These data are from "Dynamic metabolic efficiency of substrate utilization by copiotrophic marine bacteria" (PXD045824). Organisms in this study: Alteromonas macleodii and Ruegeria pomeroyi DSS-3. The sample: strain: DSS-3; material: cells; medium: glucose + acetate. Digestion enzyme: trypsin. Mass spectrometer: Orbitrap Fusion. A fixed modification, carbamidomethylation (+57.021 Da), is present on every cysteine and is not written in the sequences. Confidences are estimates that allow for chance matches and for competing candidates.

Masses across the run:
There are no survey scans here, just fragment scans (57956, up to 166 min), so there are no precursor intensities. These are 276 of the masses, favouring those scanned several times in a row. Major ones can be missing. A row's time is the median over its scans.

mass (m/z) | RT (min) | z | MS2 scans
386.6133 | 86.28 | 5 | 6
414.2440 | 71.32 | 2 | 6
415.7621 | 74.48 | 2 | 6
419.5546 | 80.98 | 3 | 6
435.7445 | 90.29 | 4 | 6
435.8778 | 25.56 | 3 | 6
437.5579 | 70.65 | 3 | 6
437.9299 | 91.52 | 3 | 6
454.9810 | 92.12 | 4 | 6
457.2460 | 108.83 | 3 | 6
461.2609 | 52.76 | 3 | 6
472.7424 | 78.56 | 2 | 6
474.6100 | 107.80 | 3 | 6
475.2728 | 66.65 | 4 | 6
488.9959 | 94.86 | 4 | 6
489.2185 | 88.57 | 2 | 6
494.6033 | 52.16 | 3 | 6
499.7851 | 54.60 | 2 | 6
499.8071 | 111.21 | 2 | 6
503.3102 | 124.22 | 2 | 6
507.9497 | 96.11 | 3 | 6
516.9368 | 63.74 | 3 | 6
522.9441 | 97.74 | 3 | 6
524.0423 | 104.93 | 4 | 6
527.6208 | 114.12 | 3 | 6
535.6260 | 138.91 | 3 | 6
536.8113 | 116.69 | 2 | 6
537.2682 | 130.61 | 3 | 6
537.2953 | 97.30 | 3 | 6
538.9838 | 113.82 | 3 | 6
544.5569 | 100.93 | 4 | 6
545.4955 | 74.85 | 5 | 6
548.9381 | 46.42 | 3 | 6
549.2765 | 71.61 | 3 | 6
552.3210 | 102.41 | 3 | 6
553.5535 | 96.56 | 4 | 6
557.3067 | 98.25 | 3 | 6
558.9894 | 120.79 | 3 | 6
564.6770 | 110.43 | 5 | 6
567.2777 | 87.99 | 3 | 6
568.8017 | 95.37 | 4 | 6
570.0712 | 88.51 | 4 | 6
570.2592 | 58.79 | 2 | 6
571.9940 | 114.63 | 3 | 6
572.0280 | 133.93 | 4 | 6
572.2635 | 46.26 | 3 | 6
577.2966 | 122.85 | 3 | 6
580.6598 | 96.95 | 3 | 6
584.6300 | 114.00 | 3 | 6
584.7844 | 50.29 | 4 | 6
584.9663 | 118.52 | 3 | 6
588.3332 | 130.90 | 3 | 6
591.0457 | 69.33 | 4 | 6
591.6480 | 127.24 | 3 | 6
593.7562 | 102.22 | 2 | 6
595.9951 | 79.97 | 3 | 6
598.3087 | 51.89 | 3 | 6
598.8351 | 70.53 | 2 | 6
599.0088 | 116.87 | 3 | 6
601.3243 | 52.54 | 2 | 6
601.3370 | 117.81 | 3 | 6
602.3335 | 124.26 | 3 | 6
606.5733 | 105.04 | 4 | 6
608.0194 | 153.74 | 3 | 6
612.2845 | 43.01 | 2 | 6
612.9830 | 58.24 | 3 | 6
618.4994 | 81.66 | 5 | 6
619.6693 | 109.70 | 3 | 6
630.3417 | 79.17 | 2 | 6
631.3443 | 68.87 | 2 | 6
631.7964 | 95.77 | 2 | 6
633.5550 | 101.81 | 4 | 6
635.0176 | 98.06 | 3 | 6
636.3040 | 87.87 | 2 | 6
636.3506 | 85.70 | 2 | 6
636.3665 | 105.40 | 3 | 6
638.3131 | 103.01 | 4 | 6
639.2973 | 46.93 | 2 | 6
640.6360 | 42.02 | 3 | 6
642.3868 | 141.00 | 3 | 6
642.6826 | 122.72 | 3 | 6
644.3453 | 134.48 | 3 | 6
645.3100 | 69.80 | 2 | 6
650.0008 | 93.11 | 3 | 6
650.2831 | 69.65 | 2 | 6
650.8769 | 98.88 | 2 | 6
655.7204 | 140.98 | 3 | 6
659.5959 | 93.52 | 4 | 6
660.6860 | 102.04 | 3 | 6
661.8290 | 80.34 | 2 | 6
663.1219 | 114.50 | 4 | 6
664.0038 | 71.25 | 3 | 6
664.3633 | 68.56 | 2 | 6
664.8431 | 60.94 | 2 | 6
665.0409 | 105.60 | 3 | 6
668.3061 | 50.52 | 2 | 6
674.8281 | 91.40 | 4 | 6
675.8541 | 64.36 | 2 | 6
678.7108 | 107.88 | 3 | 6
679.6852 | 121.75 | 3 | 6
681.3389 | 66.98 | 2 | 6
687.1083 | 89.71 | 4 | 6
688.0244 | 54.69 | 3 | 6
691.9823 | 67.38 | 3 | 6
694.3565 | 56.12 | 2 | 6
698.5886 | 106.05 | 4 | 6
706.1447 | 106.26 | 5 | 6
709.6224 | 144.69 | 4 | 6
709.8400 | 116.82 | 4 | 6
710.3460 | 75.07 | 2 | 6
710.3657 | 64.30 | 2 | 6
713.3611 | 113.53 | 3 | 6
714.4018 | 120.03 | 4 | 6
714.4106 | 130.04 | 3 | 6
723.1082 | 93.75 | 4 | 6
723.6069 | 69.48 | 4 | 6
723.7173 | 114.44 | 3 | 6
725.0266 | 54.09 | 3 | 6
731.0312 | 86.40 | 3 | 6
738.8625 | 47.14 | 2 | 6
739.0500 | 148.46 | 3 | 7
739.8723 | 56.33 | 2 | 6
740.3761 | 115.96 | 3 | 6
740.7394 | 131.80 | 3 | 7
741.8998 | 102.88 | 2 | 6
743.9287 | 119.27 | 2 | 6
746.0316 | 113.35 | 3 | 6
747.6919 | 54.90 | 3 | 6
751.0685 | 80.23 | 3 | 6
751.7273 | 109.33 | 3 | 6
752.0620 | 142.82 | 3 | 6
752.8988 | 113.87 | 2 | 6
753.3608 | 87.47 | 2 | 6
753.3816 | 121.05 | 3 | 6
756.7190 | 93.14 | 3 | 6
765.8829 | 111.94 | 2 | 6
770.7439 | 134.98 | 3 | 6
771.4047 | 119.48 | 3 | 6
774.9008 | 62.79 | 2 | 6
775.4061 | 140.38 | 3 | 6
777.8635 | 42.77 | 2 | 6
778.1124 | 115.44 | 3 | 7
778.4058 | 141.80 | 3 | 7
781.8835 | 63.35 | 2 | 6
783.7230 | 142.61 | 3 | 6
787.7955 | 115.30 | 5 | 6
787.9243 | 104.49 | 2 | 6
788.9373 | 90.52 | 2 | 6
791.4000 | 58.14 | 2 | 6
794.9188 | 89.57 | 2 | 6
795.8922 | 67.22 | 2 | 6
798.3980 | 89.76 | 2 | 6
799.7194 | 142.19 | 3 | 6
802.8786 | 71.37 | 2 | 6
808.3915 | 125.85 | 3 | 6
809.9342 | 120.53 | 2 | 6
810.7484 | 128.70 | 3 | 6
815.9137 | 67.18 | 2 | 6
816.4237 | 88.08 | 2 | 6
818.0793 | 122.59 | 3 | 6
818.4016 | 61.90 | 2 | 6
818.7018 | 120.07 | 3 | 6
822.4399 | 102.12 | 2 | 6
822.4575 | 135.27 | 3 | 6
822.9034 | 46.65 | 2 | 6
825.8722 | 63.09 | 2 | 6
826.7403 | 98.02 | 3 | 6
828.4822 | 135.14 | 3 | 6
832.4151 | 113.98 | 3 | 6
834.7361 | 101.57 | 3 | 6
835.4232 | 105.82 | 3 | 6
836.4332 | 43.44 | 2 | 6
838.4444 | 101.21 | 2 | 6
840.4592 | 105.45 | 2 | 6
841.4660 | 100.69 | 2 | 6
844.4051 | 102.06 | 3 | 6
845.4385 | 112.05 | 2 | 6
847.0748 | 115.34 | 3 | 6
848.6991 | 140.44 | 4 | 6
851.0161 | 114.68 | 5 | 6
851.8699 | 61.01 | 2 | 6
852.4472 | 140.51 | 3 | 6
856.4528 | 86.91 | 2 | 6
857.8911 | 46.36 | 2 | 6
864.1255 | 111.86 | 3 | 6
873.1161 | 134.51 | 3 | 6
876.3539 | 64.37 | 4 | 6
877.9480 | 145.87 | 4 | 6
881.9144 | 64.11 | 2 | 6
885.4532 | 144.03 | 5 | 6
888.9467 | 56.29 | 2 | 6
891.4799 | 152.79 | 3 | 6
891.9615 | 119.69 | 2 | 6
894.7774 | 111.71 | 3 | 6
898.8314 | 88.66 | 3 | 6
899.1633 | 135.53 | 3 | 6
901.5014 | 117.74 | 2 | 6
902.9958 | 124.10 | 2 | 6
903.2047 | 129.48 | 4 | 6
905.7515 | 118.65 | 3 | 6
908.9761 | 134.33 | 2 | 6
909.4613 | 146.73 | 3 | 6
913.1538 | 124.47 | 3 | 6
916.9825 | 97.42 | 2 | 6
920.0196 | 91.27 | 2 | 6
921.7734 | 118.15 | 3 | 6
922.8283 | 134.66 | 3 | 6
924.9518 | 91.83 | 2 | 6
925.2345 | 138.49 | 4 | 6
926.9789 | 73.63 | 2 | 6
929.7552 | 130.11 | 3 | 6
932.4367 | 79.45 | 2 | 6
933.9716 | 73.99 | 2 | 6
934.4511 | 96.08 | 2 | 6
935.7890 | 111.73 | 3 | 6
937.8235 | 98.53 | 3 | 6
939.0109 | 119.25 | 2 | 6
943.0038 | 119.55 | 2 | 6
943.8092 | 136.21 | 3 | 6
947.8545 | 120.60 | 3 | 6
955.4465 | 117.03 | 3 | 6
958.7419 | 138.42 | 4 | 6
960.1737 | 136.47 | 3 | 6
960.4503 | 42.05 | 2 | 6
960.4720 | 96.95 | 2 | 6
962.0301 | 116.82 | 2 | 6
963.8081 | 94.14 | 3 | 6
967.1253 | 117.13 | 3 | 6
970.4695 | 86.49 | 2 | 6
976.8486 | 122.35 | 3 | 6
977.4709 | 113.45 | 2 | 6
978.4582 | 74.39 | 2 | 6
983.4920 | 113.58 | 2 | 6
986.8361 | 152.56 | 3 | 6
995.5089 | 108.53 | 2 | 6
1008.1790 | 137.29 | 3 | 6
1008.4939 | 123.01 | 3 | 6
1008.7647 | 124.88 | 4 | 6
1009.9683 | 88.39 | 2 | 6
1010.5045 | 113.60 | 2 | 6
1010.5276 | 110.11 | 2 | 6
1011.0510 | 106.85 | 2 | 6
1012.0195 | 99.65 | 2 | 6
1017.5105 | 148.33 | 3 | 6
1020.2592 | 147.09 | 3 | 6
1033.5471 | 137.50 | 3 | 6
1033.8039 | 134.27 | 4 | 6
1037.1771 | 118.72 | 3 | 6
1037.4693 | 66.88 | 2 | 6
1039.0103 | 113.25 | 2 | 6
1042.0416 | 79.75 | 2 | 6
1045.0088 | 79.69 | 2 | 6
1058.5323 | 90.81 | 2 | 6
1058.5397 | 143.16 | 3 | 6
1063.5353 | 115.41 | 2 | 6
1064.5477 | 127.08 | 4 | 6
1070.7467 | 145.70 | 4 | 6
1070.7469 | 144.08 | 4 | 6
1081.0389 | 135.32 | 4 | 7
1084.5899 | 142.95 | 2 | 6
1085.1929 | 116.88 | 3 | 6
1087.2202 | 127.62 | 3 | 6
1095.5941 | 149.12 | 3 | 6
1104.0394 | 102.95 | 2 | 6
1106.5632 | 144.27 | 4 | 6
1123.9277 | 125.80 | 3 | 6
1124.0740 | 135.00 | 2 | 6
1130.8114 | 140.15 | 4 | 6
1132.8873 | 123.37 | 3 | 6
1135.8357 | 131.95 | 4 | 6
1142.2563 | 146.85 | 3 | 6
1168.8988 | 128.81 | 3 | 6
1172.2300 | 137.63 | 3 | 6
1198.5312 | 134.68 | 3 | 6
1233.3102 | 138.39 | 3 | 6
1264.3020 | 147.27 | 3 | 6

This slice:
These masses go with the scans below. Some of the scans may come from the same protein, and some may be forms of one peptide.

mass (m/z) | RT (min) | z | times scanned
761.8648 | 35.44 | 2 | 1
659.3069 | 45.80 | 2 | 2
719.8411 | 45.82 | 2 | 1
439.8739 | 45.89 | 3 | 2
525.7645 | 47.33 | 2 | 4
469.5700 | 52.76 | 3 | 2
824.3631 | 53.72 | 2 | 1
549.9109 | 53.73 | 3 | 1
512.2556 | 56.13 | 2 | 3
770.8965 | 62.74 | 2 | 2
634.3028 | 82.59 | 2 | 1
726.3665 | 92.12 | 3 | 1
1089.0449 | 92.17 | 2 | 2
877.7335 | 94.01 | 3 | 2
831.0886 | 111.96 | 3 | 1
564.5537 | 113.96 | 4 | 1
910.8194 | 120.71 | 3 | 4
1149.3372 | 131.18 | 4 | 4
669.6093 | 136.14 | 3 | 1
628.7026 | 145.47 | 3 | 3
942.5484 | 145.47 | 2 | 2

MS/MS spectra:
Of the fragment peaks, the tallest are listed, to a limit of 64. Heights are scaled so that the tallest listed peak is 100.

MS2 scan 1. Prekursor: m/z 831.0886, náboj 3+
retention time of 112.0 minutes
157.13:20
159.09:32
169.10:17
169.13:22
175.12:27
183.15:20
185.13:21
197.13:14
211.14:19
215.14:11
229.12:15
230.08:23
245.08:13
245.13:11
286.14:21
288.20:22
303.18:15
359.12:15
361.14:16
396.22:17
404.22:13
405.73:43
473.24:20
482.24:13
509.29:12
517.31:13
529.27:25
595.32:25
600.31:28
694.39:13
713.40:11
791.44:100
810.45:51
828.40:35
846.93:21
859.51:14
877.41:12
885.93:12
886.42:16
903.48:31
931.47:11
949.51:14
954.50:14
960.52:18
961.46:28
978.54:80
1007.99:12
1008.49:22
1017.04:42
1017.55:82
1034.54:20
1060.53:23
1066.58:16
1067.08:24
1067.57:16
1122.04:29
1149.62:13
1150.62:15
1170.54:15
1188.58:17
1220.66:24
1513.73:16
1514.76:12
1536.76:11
Call: GGDEVNLIRPGANYGWPVISYGR with an M+1 precursor
Confidence: 90%
Fragment annotation: 159.09 imm W, 175.12 y1, 230.08 b3, 359.12 b4, 396.22 y7(2+), 482.24 y4, 595.32 y5, 694.39 y6, 791.44 y7, 846.93 y15(2+), 903.48 y16(2+), 954.50 b9, 1017.04 y18(2+), 1034.54 y9, 1066.58 y19(2+), 1067.08 y19(2+) 13C, 1513.73 b15, 1536.76 y14
Likely interfering peptide: DGLVNHDYVADRLNTSPFIDVPAPLAPEQR (4+, m/z 830.67): 286.14 b3, 303.18 y2, 529.27 y4, 600.31 y5, 713.40 y6, 810.45 y7, 978.54 y9

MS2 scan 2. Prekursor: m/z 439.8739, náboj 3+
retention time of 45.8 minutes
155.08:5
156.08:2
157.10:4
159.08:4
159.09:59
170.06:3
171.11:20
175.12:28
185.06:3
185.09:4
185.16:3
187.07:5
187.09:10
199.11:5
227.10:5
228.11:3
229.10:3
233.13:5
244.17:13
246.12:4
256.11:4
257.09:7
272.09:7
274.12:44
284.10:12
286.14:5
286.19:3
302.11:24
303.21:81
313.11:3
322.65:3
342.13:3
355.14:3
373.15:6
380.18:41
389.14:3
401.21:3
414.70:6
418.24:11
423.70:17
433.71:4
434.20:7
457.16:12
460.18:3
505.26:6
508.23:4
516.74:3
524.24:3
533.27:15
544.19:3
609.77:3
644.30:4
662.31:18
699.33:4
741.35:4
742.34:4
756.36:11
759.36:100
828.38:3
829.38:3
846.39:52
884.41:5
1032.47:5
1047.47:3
Call: VADWSPEDDKR
Confidence: 99%
Source protein: Fumarylacetoacetate hydrolase family protein (SPO3691, Q5LM73)
Fragment annotation: 157.10 internal-SP-CO, 159.08 internal-AD-CO, 159.09 imm W, 171.11 b2, 175.12 y1, 185.09 internal-SP, 187.07 internal-AD, 199.11 internal-PE-CO, 227.10 internal-PE, 246.12 internal-WS-CO, 256.11 internal-WS-H2O, 274.12 internal-WS, 286.14 b3, 286.19 y2-NH3, 302.11 internal-DW, 303.21 y2, 322.65 y5-H2O(2+), 342.13 internal-PED, 373.15 internal-ADW, 380.18 y6(2+), 389.14 internal-DWS, 401.21 y3-NH3, 414.70 y7-H2O(2+), 418.24 y3, 423.70 y7(2+), 434.20 precursor-NH3(3+), 457.16 internal-PEDD, 460.18 internal-ADWS, 508.23 y8-NH3(2+), 516.74 y8(2+), 533.27 y4, 609.77 y10(2+), 644.30 y5-H2O, 662.31 y5, 741.35 y6-H2O, 742.34 y6-NH3, 759.36 y6, 828.38 y7-H2O, 846.39 y7, 1032.47 y8
Likely interfering peptide: IGPYQGGHGCLR (3+, m/z 438.88): 505.26 y4, 699.33 y6, 756.36 y7, 884.41 y8, 1047.47 y9

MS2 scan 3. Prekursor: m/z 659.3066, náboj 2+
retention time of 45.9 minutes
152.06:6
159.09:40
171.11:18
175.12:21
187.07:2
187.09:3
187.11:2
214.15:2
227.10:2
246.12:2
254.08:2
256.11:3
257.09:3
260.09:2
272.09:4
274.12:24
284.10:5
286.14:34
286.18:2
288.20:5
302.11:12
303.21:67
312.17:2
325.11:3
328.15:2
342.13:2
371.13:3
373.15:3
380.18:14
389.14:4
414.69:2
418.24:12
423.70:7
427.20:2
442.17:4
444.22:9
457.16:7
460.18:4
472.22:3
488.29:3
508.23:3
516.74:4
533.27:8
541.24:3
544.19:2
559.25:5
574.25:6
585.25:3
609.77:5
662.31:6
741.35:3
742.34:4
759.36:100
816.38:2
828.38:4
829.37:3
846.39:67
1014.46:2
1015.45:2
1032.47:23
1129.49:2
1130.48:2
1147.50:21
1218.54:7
The same neutral mass as scan 2, in a different charge state and at about the same time. Shared peaks include that scan's y5, y6, y6(2+), y7, y7(2+), y8, y8(2+) and y10(2+).
Call: VADWSPEDDKR
Confidence: 99%
Source protein: Fumarylacetoacetate hydrolase family protein (SPO3691, Q5LM73)
Fragment annotation: 159.09 imm W, 171.11 b2, 175.12 y1, 187.07 internal-AD, 227.10 internal-PE, 246.12 internal-WS-CO, 256.11 internal-WS-H2O, 274.12 internal-WS, 286.14 b3, 286.18 y2-NH3, 302.11 internal-DW, 303.21 y2, 342.13 internal-PED, 371.13 internal-DWS-H2O, 373.15 internal-ADW, 380.18 y6(2+), 389.14 internal-DWS, 414.69 y7-H2O(2+), 418.24 y3, 423.70 y7(2+), 444.22 a4, 457.16 internal-PEDD, 460.18 internal-ADWS, 472.22 b4, 508.23 y8-NH3(2+), 516.74 y8(2+), 533.27 y4, 541.24 b5-H2O, 559.25 b5, 574.25 y9(2+), 585.25 internal-PEDDK, 609.77 y10(2+), 662.31 y5, 741.35 y6-H2O, 742.34 y6-NH3, 759.36 y6, 828.38 y7-H2O, 829.37 y7-NH3, 846.39 y7, 1014.46 y8-H2O, 1015.45 y8-NH3, 1032.47 y8, 1129.49 y9-H2O, 1147.50 y9, 1218.54 y10

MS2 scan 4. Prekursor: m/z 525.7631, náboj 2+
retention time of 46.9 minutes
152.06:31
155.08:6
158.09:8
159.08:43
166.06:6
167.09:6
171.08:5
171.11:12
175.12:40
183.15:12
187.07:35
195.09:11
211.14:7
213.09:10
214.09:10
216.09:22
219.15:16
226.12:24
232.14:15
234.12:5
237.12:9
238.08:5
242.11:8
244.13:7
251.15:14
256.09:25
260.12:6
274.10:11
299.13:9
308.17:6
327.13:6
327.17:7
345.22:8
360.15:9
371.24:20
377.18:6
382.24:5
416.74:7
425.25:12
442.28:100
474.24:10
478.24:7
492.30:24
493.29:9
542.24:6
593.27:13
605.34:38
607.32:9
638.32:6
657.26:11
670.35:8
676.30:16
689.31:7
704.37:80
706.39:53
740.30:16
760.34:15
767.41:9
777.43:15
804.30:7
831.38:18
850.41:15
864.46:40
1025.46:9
Call: GESATYPIGR
Confidence: 99%
Source protein: Fumarylacetoacetate hydrolase family protein (SPO3691, Q5LM73)
Fragment annotation: 158.09 y1-NH3, 159.08 a2, 171.11 internal-IG, 175.12 y1, 183.15 internal-PI-CO, 187.07 b2, 211.14 internal-PI, 232.14 y2, 242.11 internal-SAT-H2O, 256.09 b3-H2O, 260.12 internal-SAT, 274.10 b3, 327.13 b4-H2O, 345.22 y3, 425.25 y4-NH3, 442.28 y4, 605.34 y5, 706.39 y6, 777.43 y7, 864.46 y8

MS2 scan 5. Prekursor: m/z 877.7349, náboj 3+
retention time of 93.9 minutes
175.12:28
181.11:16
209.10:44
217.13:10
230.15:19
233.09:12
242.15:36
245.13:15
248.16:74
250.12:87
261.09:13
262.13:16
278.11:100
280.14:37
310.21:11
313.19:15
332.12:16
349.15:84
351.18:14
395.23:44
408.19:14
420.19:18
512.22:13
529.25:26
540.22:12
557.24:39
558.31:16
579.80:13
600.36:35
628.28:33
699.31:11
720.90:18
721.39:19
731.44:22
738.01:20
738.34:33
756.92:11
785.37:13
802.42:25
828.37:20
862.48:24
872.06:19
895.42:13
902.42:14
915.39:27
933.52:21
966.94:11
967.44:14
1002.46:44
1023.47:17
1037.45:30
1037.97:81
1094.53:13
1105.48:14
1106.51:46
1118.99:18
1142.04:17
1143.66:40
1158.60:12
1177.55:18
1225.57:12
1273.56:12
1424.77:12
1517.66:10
Call: NYAAHAAEMGNEVDREAPFYFTK
Confidence: 99%
Source protein: Fumarylacetoacetate hydrolase family protein (SPO3691, Q5LM73)
Fragment annotation: 181.11 internal-AH-CO, 209.10 internal-AH, 217.13 internal-PF-CO, 230.15 y2-H2O, 245.13 internal-PF, 248.16 y2, 250.12 a2, 261.09 b2-NH3, 278.11 b2, 280.14 internal-AAH, 332.12 b3-NH3, 349.15 b3, 351.18 internal-AAHA, 395.23 y3, 408.19 internal-PFY, 420.19 b4, 529.25 a5, 540.22 b5-NH3, 557.24 b5, 579.80 y9(2+), 628.28 b6, 785.37 y21(3+), 802.42 y6, 828.37 b8, 872.06 precursor-NH3(3+), 902.42 y15(2+), 915.39 b17(2+), 966.94 y16(2+), 967.44 y16(2+) 13C, 1002.46 y17(2+), 1037.45 b19(2+), 1037.97 y18(2+), 1106.51 y19(2+), 1118.99 b20(2+), 1142.04 y20(2+), 1158.60 y9, 1177.55 y21(2+)

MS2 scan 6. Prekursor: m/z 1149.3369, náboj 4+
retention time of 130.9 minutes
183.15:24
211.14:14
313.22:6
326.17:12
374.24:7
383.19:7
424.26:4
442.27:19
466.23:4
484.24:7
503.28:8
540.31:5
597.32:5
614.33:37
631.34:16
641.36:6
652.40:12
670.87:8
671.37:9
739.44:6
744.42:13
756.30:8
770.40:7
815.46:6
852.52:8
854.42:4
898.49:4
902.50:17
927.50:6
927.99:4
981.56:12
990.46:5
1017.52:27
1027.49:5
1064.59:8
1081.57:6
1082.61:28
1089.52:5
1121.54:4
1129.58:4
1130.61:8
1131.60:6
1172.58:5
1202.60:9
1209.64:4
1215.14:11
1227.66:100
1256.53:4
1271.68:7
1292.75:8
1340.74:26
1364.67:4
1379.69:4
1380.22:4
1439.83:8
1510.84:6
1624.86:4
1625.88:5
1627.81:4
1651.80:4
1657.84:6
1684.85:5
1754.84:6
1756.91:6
Call: no confident match

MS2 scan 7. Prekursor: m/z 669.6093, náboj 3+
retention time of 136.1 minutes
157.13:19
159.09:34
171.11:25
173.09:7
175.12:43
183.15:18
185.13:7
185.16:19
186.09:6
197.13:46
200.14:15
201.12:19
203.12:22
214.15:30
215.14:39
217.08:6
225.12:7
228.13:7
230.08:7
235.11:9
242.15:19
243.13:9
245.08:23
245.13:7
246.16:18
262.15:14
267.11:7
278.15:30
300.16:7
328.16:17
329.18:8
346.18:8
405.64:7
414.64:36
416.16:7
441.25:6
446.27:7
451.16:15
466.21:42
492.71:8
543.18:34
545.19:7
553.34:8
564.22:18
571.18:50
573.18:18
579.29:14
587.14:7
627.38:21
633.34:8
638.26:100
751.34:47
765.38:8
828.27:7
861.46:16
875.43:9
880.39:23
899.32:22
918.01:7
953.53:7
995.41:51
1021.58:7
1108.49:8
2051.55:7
Call: not identified

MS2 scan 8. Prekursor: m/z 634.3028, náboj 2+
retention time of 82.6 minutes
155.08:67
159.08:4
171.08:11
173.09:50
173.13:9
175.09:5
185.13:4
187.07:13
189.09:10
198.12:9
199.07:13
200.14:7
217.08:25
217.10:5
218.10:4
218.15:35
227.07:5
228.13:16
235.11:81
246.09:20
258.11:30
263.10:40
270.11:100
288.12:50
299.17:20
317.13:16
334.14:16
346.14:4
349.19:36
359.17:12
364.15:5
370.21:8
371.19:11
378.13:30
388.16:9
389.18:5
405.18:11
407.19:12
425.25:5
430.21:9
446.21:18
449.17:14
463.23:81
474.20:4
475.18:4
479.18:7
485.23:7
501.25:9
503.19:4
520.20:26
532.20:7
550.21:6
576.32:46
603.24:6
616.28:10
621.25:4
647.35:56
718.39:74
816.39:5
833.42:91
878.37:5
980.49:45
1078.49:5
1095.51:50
Call: ATDFDAAINMAK
Confidence: 99%
Source protein: Uncharacterized protein (SPO3350, Q5LN62)
Fragment annotation: 155.08 b2-H2O, 159.08 internal-DA-CO, 173.09 b2, 185.13 internal-AI, 187.07 internal-DA, 189.09 internal-TD-CO, 199.07 internal-TD-H2O, 200.14 y2-H2O, 217.08 internal-TD, 218.10 internal-NM-CO, 218.15 y2, 228.13 internal-IN, 235.11 internal-DF-CO, 246.09 internal-NM, 258.11 internal-DAA, 263.10 internal-DF, 270.11 b3-H2O, 288.12 b3, 299.17 internal-AIN, 317.13 internal-NMA, 334.14 internal-FDA, 346.14 internal-TDF-H2O, 349.19 y3, 359.17 internal-INM, 364.15 internal-TDF, 370.21 internal-AAIN, 371.19 internal-DAAI, 378.13 internal-DFD, 405.18 internal-FDAA, 430.21 internal-AINM, 446.21 y4-NH3, 449.17 internal-DFDA, 463.23 y4, 479.18 internal-TDFD, 532.20 b5-H2O, 550.21 b5, 576.32 y5, 603.24 b6-H2O, 621.25 b6, 647.35 y6, 718.39 y7, 816.39 y8-NH3, 833.42 y8, 980.49 y9, 1078.49 y10-NH3, 1095.51 y10

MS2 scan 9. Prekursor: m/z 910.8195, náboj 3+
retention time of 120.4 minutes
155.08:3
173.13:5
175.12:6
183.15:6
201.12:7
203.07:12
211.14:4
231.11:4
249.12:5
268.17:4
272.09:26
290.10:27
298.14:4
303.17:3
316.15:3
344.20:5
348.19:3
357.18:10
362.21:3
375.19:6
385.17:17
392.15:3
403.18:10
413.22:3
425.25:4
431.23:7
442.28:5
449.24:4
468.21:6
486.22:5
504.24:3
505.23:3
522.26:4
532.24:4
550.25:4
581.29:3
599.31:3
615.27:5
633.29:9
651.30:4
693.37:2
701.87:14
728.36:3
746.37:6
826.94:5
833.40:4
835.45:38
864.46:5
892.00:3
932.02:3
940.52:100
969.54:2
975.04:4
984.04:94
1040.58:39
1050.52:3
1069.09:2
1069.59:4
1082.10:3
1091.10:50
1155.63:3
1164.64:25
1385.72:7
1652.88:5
Against scan 4, this peptide measures about 1679.93 Da heavier. The peaks in common include that scan's y1, y4 and y8.
Call: SDSLFTLSPIPGIPVRGESATYPIGR
Confidence: 99%
Source protein: Fumarylacetoacetate hydrolase family protein (SPO3691, Q5LM73)
Fragment annotation: 155.08 internal-PG, 173.13 internal-SL-CO, 175.12 y1, 183.15 internal-PI-CO, 201.12 internal-SL, 203.07 b2, 211.14 internal-PI, 231.11 internal-FT-H2O, 249.12 internal-FT, 268.17 internal-IPG, 272.09 b3-H2O, 290.10 b3, 298.14 internal-DSL-H2O, 303.17 y5(2+), 316.15 internal-DSL, 344.20 internal-LFT-H2O, 348.19 internal-SLF, 362.21 internal-LFT, 375.19 a4, 385.17 b4-H2O, 403.18 b4, 425.25 y4-NH3, 431.23 internal-YPIG, 442.28 y4, 449.24 internal-SLFT, 522.26 a5, 532.24 b5-H2O, 550.25 b5, 633.29 b6-H2O, 651.30 b6, 693.37 y13-NH3(2+), 701.87 y13(2+), 746.37 b7-H2O, 826.94 y16-NH3(2+), 833.40 b8-H2O, 835.45 y16(2+), 864.46 y8, 892.00 y17(2+), 932.02 y18-NH3(2+), 940.52 y18(2+), 975.04 y19-H2O(2+), 984.04 y19(2+), 1040.58 y20(2+), 1050.52 y10, 1082.10 y21-H2O(2+), 1091.10 y21(2+), 1155.63 y22-H2O(2+), 1164.64 y22(2+), 1385.72 y13-NH3, 1652.88 y16-NH3

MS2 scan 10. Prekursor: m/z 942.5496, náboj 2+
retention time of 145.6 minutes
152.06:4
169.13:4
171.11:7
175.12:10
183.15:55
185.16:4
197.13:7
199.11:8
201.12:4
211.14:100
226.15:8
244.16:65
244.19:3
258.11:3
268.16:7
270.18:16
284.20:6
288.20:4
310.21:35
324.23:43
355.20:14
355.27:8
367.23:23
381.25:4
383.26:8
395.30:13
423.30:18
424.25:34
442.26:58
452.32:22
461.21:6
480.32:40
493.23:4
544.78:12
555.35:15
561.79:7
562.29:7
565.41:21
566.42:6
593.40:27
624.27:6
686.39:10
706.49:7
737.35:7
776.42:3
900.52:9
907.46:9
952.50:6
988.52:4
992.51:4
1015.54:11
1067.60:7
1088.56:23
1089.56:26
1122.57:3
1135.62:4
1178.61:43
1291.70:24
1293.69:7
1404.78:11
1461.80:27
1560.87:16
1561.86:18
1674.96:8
Call: LPIVGLIYDTIMIPTPK
Confidence: 99%
Source protein: Cytochrome b (petB, Q5LX55)
Fragment annotation: 171.11 internal-GL, 183.15 a2, 199.11 internal-PT, 211.14 b2, 226.15 y2-H2O, 244.16 y2, 270.18 internal-IVG, 284.20 internal-GLI, 310.21 internal-PIV, 324.23 b3, 367.23 internal-PIVG, 383.26 internal-IVGL, 395.30 a4, 423.30 b4, 424.25 y4-H2O, 442.26 y4, 452.32 a5, 461.21 internal-DTIM, 480.32 b5, 493.23 internal-IYDT, 555.35 y5, 565.41 a6, 593.40 b6, 686.39 y6, 706.49 b7, 900.52 y8, 1015.54 y9, 1178.61 y10, 1291.70 y11, 1404.78 y12, 1461.80 y13, 1560.87 y14, 1561.86 y14 13C

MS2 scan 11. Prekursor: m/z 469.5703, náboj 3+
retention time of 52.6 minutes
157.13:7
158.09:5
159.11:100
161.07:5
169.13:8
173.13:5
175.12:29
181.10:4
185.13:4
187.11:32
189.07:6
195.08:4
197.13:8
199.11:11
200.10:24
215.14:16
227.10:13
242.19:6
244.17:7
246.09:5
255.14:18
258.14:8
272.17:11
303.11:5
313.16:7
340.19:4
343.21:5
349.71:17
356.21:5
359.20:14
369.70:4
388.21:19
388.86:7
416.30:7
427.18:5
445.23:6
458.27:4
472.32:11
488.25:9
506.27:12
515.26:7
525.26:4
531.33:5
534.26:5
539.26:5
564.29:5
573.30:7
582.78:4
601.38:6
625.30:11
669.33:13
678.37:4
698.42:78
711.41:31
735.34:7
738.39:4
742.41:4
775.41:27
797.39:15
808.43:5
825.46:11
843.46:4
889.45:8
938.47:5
Call: ELPEAEIHESPR
Confidence: 99%
Source protein: GIY-YIG domain-containing protein (SPO2736, Q5LPW2)
Fragment annotation: 158.09 y1-NH3, 175.12 y1, 215.14 a2, 255.14 y2-NH3, 272.17 y2, 313.16 y5(2+), 340.19 b3, 359.20 y3, 369.70 y6(2+), 388.86 y10(3+), 488.25 y4, 525.26 y9-H2O(2+), 534.26 y9(2+), 582.78 y10(2+), 625.30 y5, 738.39 y6, 938.47 y8
Likely interfering peptide: SVAAGMNPM[+15.9949]DLKR (3+, m/z 469.24): 187.11 b2, 258.14 b3, 416.30 y3, 531.33 y4, 775.41 y6, 889.45 y7

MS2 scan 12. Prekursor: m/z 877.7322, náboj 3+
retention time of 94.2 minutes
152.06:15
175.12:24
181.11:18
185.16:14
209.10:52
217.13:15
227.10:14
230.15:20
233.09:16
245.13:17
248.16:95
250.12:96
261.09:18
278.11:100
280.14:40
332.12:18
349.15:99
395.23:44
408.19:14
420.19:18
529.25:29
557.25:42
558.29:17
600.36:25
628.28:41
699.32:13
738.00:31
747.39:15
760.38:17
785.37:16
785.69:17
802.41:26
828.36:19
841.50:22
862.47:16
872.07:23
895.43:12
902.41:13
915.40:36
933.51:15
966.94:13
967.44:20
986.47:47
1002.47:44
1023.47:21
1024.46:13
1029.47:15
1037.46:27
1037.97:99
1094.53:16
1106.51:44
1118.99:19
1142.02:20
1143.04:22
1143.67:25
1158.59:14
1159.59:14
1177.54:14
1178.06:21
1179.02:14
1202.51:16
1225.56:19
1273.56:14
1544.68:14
The same precursor as scan 5 and at about the same time. The peaks in common include scan 5's y15(2+), y16(2+), y17(2+), y18(2+), y19(2+), y20(2+), y21(2+) and y21(3+).
Call: NYAAHAAEMGNEVDREAPFYFTK
Confidence: 99%
Source protein: Fumarylacetoacetate hydrolase family protein (SPO3691, Q5LM73)
Fragment annotation: 181.11 internal-AH-CO, 209.10 internal-AH, 217.13 internal-PF-CO, 230.15 y2-H2O, 245.13 internal-PF, 248.16 y2, 250.12 a2, 261.09 b2-NH3, 278.11 b2, 280.14 internal-AAH, 332.12 b3-NH3, 349.15 b3, 395.23 y3, 408.19 internal-PFY, 420.19 b4, 529.25 a5, 557.25 b5, 558.29 y4, 628.28 b6, 699.32 b7, 785.37 y21(3+), 802.41 y6, 828.36 b8, 872.07 precursor-NH3(3+), 902.41 y15(2+), 915.40 b17(2+), 966.94 y16(2+), 967.44 y16(2+) 13C, 1002.47 y17(2+), 1029.47 y18-NH3(2+), 1037.46 b19(2+), 1037.97 y18(2+), 1106.51 y19(2+), 1118.99 b20(2+), 1142.02 y20(2+), 1158.59 y9, 1159.59 y9 13C, 1177.54 y21(2+)

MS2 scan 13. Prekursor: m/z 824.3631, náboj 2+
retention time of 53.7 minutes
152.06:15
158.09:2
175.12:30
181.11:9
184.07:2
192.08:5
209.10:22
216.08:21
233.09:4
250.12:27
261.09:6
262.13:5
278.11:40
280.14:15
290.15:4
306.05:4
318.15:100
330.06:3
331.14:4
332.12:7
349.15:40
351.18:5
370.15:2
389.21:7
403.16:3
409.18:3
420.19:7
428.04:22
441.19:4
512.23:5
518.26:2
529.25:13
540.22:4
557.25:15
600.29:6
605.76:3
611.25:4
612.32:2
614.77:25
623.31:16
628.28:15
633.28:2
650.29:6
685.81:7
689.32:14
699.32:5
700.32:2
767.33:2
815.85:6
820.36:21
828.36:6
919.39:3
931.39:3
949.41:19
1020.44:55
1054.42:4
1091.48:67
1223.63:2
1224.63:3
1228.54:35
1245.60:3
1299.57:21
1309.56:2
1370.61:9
Relative to scan 12, the neutral mass is about 983.46 Da lighter. Recurring here: that scan's b2, b3, b4, b5, b6, b7 and b8. Shifted by that mass, divided by the ion's charge: that scan's y19(2+) to 614.77 (y11(2+) here), y20(2+) to 650.29 (y12(2+) here), y21(2+) to 685.81 (y13(2+) here).
Call: NYAAHAAEMGNEVDR
Confidence: 99%
Source protein: Fumarylacetoacetate hydrolase family protein (SPO3691, Q5LM73)
Fragment annotation: 158.09 y1-NH3, 175.12 y1, 181.11 internal-AH-CO, 209.10 internal-AH, 250.12 a2, 261.09 b2-NH3, 278.11 b2, 280.14 internal-AAH, 290.15 y2, 331.14 b3-H2O, 332.12 b3-NH3, 349.15 b3, 351.18 internal-AAHA, 389.21 y3, 403.16 b4-NH3, 409.18 internal-HAAE, 420.19 b4, 518.26 y4, 529.25 a5, 540.22 b5-NH3, 557.25 b5, 600.29 a6, 605.76 y11-H2O(2+), 611.25 b6-NH3, 614.77 y11(2+), 628.28 b6, 650.29 y12(2+), 685.81 y13(2+), 689.32 y6, 699.32 b7, 815.85 precursor-NH3(2+), 820.36 y7, 828.36 b8, 931.39 y8-H2O, 949.41 y8, 1020.44 y9, 1091.48 y10, 1228.54 y11, 1299.57 y12, 1370.61 y13

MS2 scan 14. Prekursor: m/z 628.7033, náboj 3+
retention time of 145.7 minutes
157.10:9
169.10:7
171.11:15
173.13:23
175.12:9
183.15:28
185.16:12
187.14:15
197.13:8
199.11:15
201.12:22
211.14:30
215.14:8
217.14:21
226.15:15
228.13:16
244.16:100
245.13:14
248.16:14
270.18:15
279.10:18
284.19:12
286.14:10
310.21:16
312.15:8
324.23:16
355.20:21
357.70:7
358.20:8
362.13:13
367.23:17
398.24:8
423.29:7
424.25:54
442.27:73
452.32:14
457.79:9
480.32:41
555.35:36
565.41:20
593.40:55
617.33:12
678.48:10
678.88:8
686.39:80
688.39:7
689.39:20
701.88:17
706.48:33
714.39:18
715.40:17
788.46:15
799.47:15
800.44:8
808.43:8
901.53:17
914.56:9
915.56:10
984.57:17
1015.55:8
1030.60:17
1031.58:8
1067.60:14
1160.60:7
Same neutral mass as scan 10, at another charge and at about the same time. The peaks in common include scan 10's b5, b6, b7, y2, y4, y5, y6 and y9.
Call: LPIVGLIYDTIMIPTPK
Confidence: 99%
Source protein: Cytochrome b (petB, Q5LX55)
Fragment annotation: 157.10 internal-VG, 171.11 internal-GL, 183.15 a2, 187.14 internal-TI-CO, 197.13 internal-TI-H2O, 199.11 internal-PT, 211.14 b2, 215.14 internal-TI, 217.14 internal-IM-CO, 226.15 y2-H2O, 244.16 y2, 245.13 internal-IM, 270.18 internal-IVG, 279.10 internal-YD, 284.19 internal-GLI, 310.21 internal-PIV, 324.23 b3, 367.23 internal-PIVG, 423.29 b4, 424.25 y4-H2O, 442.27 y4, 452.32 a5, 480.32 b5, 555.35 y5, 565.41 a6, 593.40 b6, 678.48 a7, 686.39 y6, 706.48 b7, 799.47 y7, 984.57 b9, 1015.55 y9, 1067.60 b10-H2O, 1160.60 y10-H2O

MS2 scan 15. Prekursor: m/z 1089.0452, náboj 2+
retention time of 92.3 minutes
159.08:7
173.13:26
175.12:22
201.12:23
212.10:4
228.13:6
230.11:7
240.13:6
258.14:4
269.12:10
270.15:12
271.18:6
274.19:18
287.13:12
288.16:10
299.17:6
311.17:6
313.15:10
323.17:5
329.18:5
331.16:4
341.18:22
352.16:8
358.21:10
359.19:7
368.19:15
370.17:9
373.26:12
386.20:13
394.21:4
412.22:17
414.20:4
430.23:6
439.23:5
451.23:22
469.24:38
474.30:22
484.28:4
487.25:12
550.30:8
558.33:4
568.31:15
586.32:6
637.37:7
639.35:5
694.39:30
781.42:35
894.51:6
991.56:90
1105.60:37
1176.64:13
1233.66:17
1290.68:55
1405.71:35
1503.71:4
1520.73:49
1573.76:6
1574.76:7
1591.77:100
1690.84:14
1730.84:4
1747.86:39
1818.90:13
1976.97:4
Call: TVSAAGVADDGGANPLSGYTVVR
Confidence: 99%
Source protein: Uncharacterized protein (SPO3350, Q5LN62)
Fragment annotation: 159.08 internal-SA, 173.13 a2, 175.12 y1, 201.12 b2, 212.10 internal-NP, 228.13 internal-AGV, 230.11 internal-SAA, 240.13 internal-VSA-H2O, 258.14 internal-VSA, 270.15 b3-H2O, 274.19 y2, 287.13 internal-SAAG, 288.16 b3, 299.17 internal-AAGV, 329.18 internal-VSAA, 341.18 b4-H2O, 359.19 b4, 373.26 y3, 412.22 b5-H2O, 430.23 b5, 469.24 b6-H2O, 474.30 y4, 487.25 b6, 568.31 b7-H2O, 586.32 b7, 637.37 y5, 639.35 b8-H2O, 694.39 y6, 781.42 y7, 894.51 y8, 991.56 y9, 1105.60 y10, 1176.64 y11, 1233.66 y12, 1290.68 y13, 1405.71 y14, 1503.71 y15-NH3, 1520.73 y15, 1573.76 y16-H2O, 1574.76 y16-H2O 13C, 1591.77 y16, 1690.84 y17, 1730.84 y18-NH3, 1747.86 y18, 1818.90 y19, 1976.97 y21

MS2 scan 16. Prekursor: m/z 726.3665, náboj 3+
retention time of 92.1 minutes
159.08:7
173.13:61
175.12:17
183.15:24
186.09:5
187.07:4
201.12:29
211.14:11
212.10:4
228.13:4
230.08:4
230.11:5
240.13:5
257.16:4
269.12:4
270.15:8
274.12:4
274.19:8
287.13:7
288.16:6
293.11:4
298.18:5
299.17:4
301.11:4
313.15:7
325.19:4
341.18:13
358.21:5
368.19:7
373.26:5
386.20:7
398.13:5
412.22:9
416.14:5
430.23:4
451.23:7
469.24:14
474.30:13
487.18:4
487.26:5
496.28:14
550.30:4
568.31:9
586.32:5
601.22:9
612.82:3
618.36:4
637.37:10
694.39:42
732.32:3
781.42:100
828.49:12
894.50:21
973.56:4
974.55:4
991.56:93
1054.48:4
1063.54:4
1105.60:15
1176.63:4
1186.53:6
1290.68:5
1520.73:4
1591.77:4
Same neutral mass as scan 15, in a different charge state and at about the same time. Recurring here: that scan's y7, y8, y9, y10, y11, y13, y15 and y16.
Call: TVSAAGVADDGGANPLSGYTVVR
Confidence: 99%
Source protein: Uncharacterized protein (SPO3350, Q5LN62)
Fragment annotation: 159.08 internal-SA, 173.13 a2, 175.12 y1, 183.15 internal-PL-CO, 186.09 internal-AN, 187.07 internal-AD, 201.12 b2, 211.14 internal-PL, 212.10 internal-NP, 228.13 internal-AGV, 230.08 internal-DGG, 230.11 internal-SAA, 257.16 y2-NH3, 270.15 b3-H2O, 274.19 y2, 287.13 internal-SAAG, 288.16 b3, 298.18 internal-PLS, 299.17 internal-AAGV, 301.11 internal-DGGA, 325.19 internal-NPL, 341.18 b4-H2O, 373.26 y3, 412.22 b5-H2O, 430.23 b5, 469.24 b6-H2O, 474.30 y4, 496.28 y9(2+), 568.31 b7-H2O, 586.32 b7, 637.37 y5, 694.39 y6, 781.42 y7, 894.50 y8, 991.56 y9, 1054.48 b13-H2O, 1105.60 y10, 1176.63 y11, 1186.53 b14, 1290.68 y13, 1520.73 y15, 1591.77 y16

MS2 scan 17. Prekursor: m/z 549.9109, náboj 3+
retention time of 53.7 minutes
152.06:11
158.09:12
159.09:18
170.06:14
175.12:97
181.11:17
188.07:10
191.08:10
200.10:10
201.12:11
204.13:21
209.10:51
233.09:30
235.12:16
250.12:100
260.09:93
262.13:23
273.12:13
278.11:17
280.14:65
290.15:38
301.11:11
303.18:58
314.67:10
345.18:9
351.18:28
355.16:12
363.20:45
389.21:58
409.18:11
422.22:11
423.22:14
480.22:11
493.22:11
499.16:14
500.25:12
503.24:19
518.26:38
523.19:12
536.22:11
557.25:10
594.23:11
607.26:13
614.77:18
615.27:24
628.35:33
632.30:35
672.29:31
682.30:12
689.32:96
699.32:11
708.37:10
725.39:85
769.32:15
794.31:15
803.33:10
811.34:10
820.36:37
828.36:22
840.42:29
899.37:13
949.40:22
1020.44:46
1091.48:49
Same neutral mass as scan 13, in a different charge state and at about the same time. The peaks in common include scan 13's y3, y4, y6, y7, y8, y9, y10 and y11(2+).
Call: NYAAHAAEMGNEVDR
Confidence: 99%
Source protein: Fumarylacetoacetate hydrolase family protein (SPO3691, Q5LM73)
Fragment annotation: 158.09 y1-NH3, 175.12 y1, 181.11 internal-AH-CO, 209.10 internal-AH, 250.12 a2, 273.12 y2-NH3, 278.11 b2, 280.14 internal-AAH, 290.15 y2, 301.11 internal-GNE, 351.18 internal-AAHA, 389.21 y3, 409.18 internal-HAAE, 500.25 y4-H2O, 518.26 y4, 557.25 b5, 614.77 y11(2+), 615.27 y5-NH3, 632.30 y5, 672.29 y6-NH3, 682.30 b7-NH3, 689.32 y6, 699.32 b7, 803.33 y7-NH3, 811.34 b8-NH3, 820.36 y7, 828.36 b8, 949.40 y8, 1020.44 y9, 1091.48 y10

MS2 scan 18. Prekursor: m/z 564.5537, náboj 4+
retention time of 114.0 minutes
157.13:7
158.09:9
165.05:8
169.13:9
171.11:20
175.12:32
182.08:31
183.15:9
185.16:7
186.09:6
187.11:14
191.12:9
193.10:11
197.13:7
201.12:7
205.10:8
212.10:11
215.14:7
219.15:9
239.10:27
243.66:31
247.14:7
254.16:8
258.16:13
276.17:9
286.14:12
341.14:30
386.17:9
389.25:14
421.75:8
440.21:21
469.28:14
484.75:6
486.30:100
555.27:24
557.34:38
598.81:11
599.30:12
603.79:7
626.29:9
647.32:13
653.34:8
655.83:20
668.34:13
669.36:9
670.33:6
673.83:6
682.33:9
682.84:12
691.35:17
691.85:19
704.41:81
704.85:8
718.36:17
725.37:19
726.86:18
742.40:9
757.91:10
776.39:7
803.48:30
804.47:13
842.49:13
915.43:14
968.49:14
Call: RPWDLGKDVENAAVFAPLTR
Confidence: 99%
Source protein: Fumarylacetoacetate hydrolase family protein (SPO3691, Q5LM73)
Fragment annotation: 158.09 y1-NH3, 171.11 internal-LG, 175.12 y1, 186.09 internal-NA, 197.13 internal-LT-H2O, 215.14 internal-LT, 219.15 internal-VF-CO, 243.66 y4(2+), 247.14 internal-VF, 254.16 b2, 276.17 y2, 386.17 internal-ENAA, 389.25 y3, 469.28 y4-NH3, 484.75 b8(2+), 486.30 y4, 555.27 b4, 557.34 y5, 598.81 b10(2+), 599.30 b10(2+) 13C, 647.32 b11-NH3(2+), 655.83 b11(2+), 668.34 b5, 682.33 b12-H2O(2+), 682.84 b12-NH3(2+), 691.35 b12(2+), 691.85 b12(2+) 13C, 704.41 y6, 718.36 b13-NH3(2+), 725.37 b6, 726.86 b13(2+), 776.39 b14(2+), 803.48 y7, 968.49 b8

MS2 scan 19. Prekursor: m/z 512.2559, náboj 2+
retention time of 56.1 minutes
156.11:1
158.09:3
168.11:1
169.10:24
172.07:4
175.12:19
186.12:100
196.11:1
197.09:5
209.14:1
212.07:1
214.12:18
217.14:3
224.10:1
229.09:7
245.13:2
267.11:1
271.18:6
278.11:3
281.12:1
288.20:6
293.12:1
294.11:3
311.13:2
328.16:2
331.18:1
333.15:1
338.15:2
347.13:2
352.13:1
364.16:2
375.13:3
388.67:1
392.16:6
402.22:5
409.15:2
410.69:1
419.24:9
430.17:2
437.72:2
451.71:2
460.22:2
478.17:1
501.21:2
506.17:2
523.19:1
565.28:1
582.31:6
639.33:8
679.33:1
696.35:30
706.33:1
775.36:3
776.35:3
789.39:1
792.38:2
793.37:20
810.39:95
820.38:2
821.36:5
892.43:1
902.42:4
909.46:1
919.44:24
Call: NVNGGYMLR
Confidence: 99%
Source protein: Cytochrome b (petB, Q5LX55)
Fragment annotation: 158.09 y1-NH3, 172.07 internal-NG, 175.12 y1, 186.12 a2, 196.11 b2-H2O, 197.09 b2-NH3, 214.12 b2, 217.14 internal-ML-CO, 229.09 internal-NGG, 245.13 internal-ML, 271.18 y2-NH3, 278.11 internal-GGY, 288.20 y2, 311.13 b3-NH3, 328.16 b3, 352.13 internal-GYM, 392.16 internal-NGGY, 402.22 y3-NH3, 409.15 internal-GGYM, 419.24 y3, 565.28 y4-NH3, 582.31 y4, 639.33 y5, 679.33 y6-NH3, 696.35 y6, 793.37 y7-NH3, 810.39 y7, 892.43 y8-NH3, 909.46 y8

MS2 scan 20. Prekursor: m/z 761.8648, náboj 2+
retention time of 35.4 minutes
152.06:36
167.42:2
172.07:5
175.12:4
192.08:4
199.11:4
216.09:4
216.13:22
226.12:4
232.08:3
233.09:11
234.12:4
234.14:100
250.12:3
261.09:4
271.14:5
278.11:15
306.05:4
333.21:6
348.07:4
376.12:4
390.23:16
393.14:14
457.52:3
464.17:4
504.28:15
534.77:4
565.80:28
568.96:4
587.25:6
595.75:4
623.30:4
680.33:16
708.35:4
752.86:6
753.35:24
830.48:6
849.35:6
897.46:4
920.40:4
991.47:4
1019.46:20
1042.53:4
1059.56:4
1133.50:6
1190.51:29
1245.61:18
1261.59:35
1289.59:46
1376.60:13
Call: no peptide assigned

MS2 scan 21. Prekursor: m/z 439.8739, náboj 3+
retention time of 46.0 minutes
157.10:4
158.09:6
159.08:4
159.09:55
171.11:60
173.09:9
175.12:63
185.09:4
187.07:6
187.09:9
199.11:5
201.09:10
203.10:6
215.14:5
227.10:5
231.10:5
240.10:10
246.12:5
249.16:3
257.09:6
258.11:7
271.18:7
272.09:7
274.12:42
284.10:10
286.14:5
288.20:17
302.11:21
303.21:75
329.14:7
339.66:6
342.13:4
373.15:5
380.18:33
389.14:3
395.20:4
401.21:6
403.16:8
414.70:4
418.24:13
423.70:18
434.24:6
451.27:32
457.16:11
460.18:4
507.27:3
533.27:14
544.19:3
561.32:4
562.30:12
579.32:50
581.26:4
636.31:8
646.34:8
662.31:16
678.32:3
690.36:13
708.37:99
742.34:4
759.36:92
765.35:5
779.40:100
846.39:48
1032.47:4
Same precursor as scan 2 and at about the same time. Shared peaks include that scan's y3, y4, y5, y6, y6(2+), y7, y7(2+) and y8.
Call: VADWSPEDDKR
Confidence: 99%
Source protein: Fumarylacetoacetate hydrolase family protein (SPO3691, Q5LM73)
Fragment annotation: 157.10 internal-SP-CO, 158.09 y1-NH3, 159.08 internal-AD-CO, 159.09 imm W, 171.11 b2, 175.12 y1, 185.09 internal-SP, 187.07 internal-AD, 199.11 internal-PE-CO, 227.10 internal-PE, 246.12 internal-WS-CO, 274.12 internal-WS, 286.14 b3, 302.11 internal-DW, 303.21 y2, 342.13 internal-PED, 373.15 internal-ADW, 380.18 y6(2+), 389.14 internal-DWS, 401.21 y3-NH3, 414.70 y7-H2O(2+), 418.24 y3, 423.70 y7(2+), 457.16 internal-PEDD, 460.18 internal-ADWS, 533.27 y4, 662.31 y5, 742.34 y6-NH3, 759.36 y6, 846.39 y7, 1032.47 y8
Likely interfering peptide: VAEQYLR (2+, m/z 439.74): 288.20 y2, 451.27 y3, 579.32 y4, 708.37 y5, 779.40 y6

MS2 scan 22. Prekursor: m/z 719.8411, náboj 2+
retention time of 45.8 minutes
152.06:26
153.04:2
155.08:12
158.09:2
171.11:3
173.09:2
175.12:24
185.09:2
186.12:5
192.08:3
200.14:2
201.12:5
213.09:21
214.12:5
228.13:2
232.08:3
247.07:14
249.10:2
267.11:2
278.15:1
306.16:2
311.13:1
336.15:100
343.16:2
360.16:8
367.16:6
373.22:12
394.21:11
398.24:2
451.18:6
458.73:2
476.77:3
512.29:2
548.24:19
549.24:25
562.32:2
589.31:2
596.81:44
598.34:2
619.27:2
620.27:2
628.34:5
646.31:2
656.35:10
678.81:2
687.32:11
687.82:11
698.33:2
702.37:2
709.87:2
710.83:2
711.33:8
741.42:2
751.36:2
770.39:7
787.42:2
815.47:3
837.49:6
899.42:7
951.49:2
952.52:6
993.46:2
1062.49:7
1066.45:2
Call: MDIYENGSRPTR
Confidence: 99%
Source protein: Cupin type-2 domain-containing protein (SPO3518, Q5LMP5)
Fragment annotation: 158.09 y1-NH3, 175.12 y1, 247.07 b2, 360.16 b3, 373.22 y3, 394.21 y7(2+), 458.73 y8(2+), 512.29 y4-NH3, 596.81 y10(2+), 598.34 y5-H2O, 656.35 y6-NH3, 710.83 precursor-H2O(2+), 711.33 precursor-NH3(2+), 770.39 y7-NH3, 787.42 y7, 899.42 y8-NH3, 1062.49 y9-NH3

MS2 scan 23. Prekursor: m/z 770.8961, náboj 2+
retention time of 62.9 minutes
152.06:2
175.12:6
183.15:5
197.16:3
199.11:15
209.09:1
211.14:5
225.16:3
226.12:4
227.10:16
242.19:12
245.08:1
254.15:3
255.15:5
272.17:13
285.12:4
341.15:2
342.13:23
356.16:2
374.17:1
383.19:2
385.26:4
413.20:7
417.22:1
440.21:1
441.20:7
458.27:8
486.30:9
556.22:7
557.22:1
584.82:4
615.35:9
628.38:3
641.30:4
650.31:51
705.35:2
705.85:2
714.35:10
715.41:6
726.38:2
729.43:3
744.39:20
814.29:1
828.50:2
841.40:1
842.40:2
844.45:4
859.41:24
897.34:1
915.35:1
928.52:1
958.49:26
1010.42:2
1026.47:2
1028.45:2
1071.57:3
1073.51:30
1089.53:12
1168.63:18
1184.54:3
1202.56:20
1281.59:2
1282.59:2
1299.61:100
Call: LKPEDVDEETLPR
Confidence: 99%
Source protein: Isoprenyl transferase (uppS, Q5LSV1)
Fragment annotation: 175.12 y1, 183.15 internal-LP-CO, 199.11 internal-PE-CO, 209.09 internal-PE-H2O, 211.14 internal-LP, 225.16 b2-NH3, 227.10 internal-PE, 242.19 b2, 245.08 internal-ED, 255.15 y2-NH3, 272.17 y2, 342.13 internal-PED, 385.26 y3, 441.20 internal-PEDV, 486.30 y4, 556.22 internal-PEDVD, 615.35 y5, 641.30 y11-H2O(2+), 650.31 y11(2+), 705.35 y12-H2O(2+), 714.35 y12(2+), 726.38 y6-H2O, 744.39 y6, 841.40 y7-H2O, 859.41 y7, 958.49 y8, 1073.51 y9, 1184.54 y10-H2O, 1202.56 y10, 1281.59 y11-H2O, 1282.59 y11-H2O 13C, 1299.61 y11

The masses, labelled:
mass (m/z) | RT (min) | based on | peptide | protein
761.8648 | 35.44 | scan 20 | no label | -
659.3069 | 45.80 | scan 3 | VADWSPEDDKR | Fumarylacetoacetate hydrolase family protein (Q5LM73)
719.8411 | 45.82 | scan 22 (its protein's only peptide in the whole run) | MDIYENGSRPTR | Cupin type-2 domain-containing protein (Q5LMP5) (rests on one peptide)
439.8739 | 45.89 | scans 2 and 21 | VADWSPEDDKR | Fumarylacetoacetate hydrolase family protein (Q5LM73)
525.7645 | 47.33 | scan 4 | GESATYPIGR | Fumarylacetoacetate hydrolase family protein (Q5LM73)
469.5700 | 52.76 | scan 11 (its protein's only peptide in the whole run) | ELPEAEIHESPR | GIY-YIG domain-containing protein (Q5LPW2) (rests on one peptide)
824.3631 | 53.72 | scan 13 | NYAAHAAEMGNEVDR | Fumarylacetoacetate hydrolase family protein (Q5LM73)
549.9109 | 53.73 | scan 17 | NYAAHAAEMGNEVDR | Fumarylacetoacetate hydrolase family protein (Q5LM73)
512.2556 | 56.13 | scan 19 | NVNGGYMLR | petB
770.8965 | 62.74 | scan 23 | LKPEDVDEETLPR | uppS
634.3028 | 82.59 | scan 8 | ATDFDAAINMAK | Uncharacterized protein (Q5LN62)
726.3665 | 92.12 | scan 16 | TVSAAGVADDGGANPLSGYTVVR | Uncharacterized protein (Q5LN62)
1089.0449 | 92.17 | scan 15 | TVSAAGVADDGGANPLSGYTVVR | Uncharacterized protein (Q5LN62)
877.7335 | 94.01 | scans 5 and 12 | NYAAHAAEMGNEVDREAPFYFTK | Fumarylacetoacetate hydrolase family protein (Q5LM73)
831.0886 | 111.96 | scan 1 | GGDEVNLIRPGANYGWPVISYGR with an M+1 precursor | -
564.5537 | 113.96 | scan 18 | RPWDLGKDVENAAVFAPLTR | Fumarylacetoacetate hydrolase family protein (Q5LM73)
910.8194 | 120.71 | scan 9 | SDSLFTLSPIPGIPVRGESATYPIGR | Fumarylacetoacetate hydrolase family protein (Q5LM73)
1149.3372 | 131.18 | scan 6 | no label | -
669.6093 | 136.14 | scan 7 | no label | -
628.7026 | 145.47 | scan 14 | LPIVGLIYDTIMIPTPK | petB
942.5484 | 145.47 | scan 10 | LPIVGLIYDTIMIPTPK | petB

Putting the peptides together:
- Scans 2, 3, 4, 5, 9, 12, 13, 17, 18 and 21: 6 peptides of Fumarylacetoacetate hydrolase family protein (SPO3691, Q5LM73). These scans cover residues 2-27, 34-56 and 126-156 of its 232 residues.
- Scans 8, 15 and 16: 2 peptides of Uncharacterized protein (SPO3350, Q5LN62). These scans cover residues 50-84 of its 104 residues.
- Scans 10, 14 and 19: 2 peptides of Cytochrome b (petB, Q5LX55). These scans cover residues 23-39 and 86-94 of its 442 residues.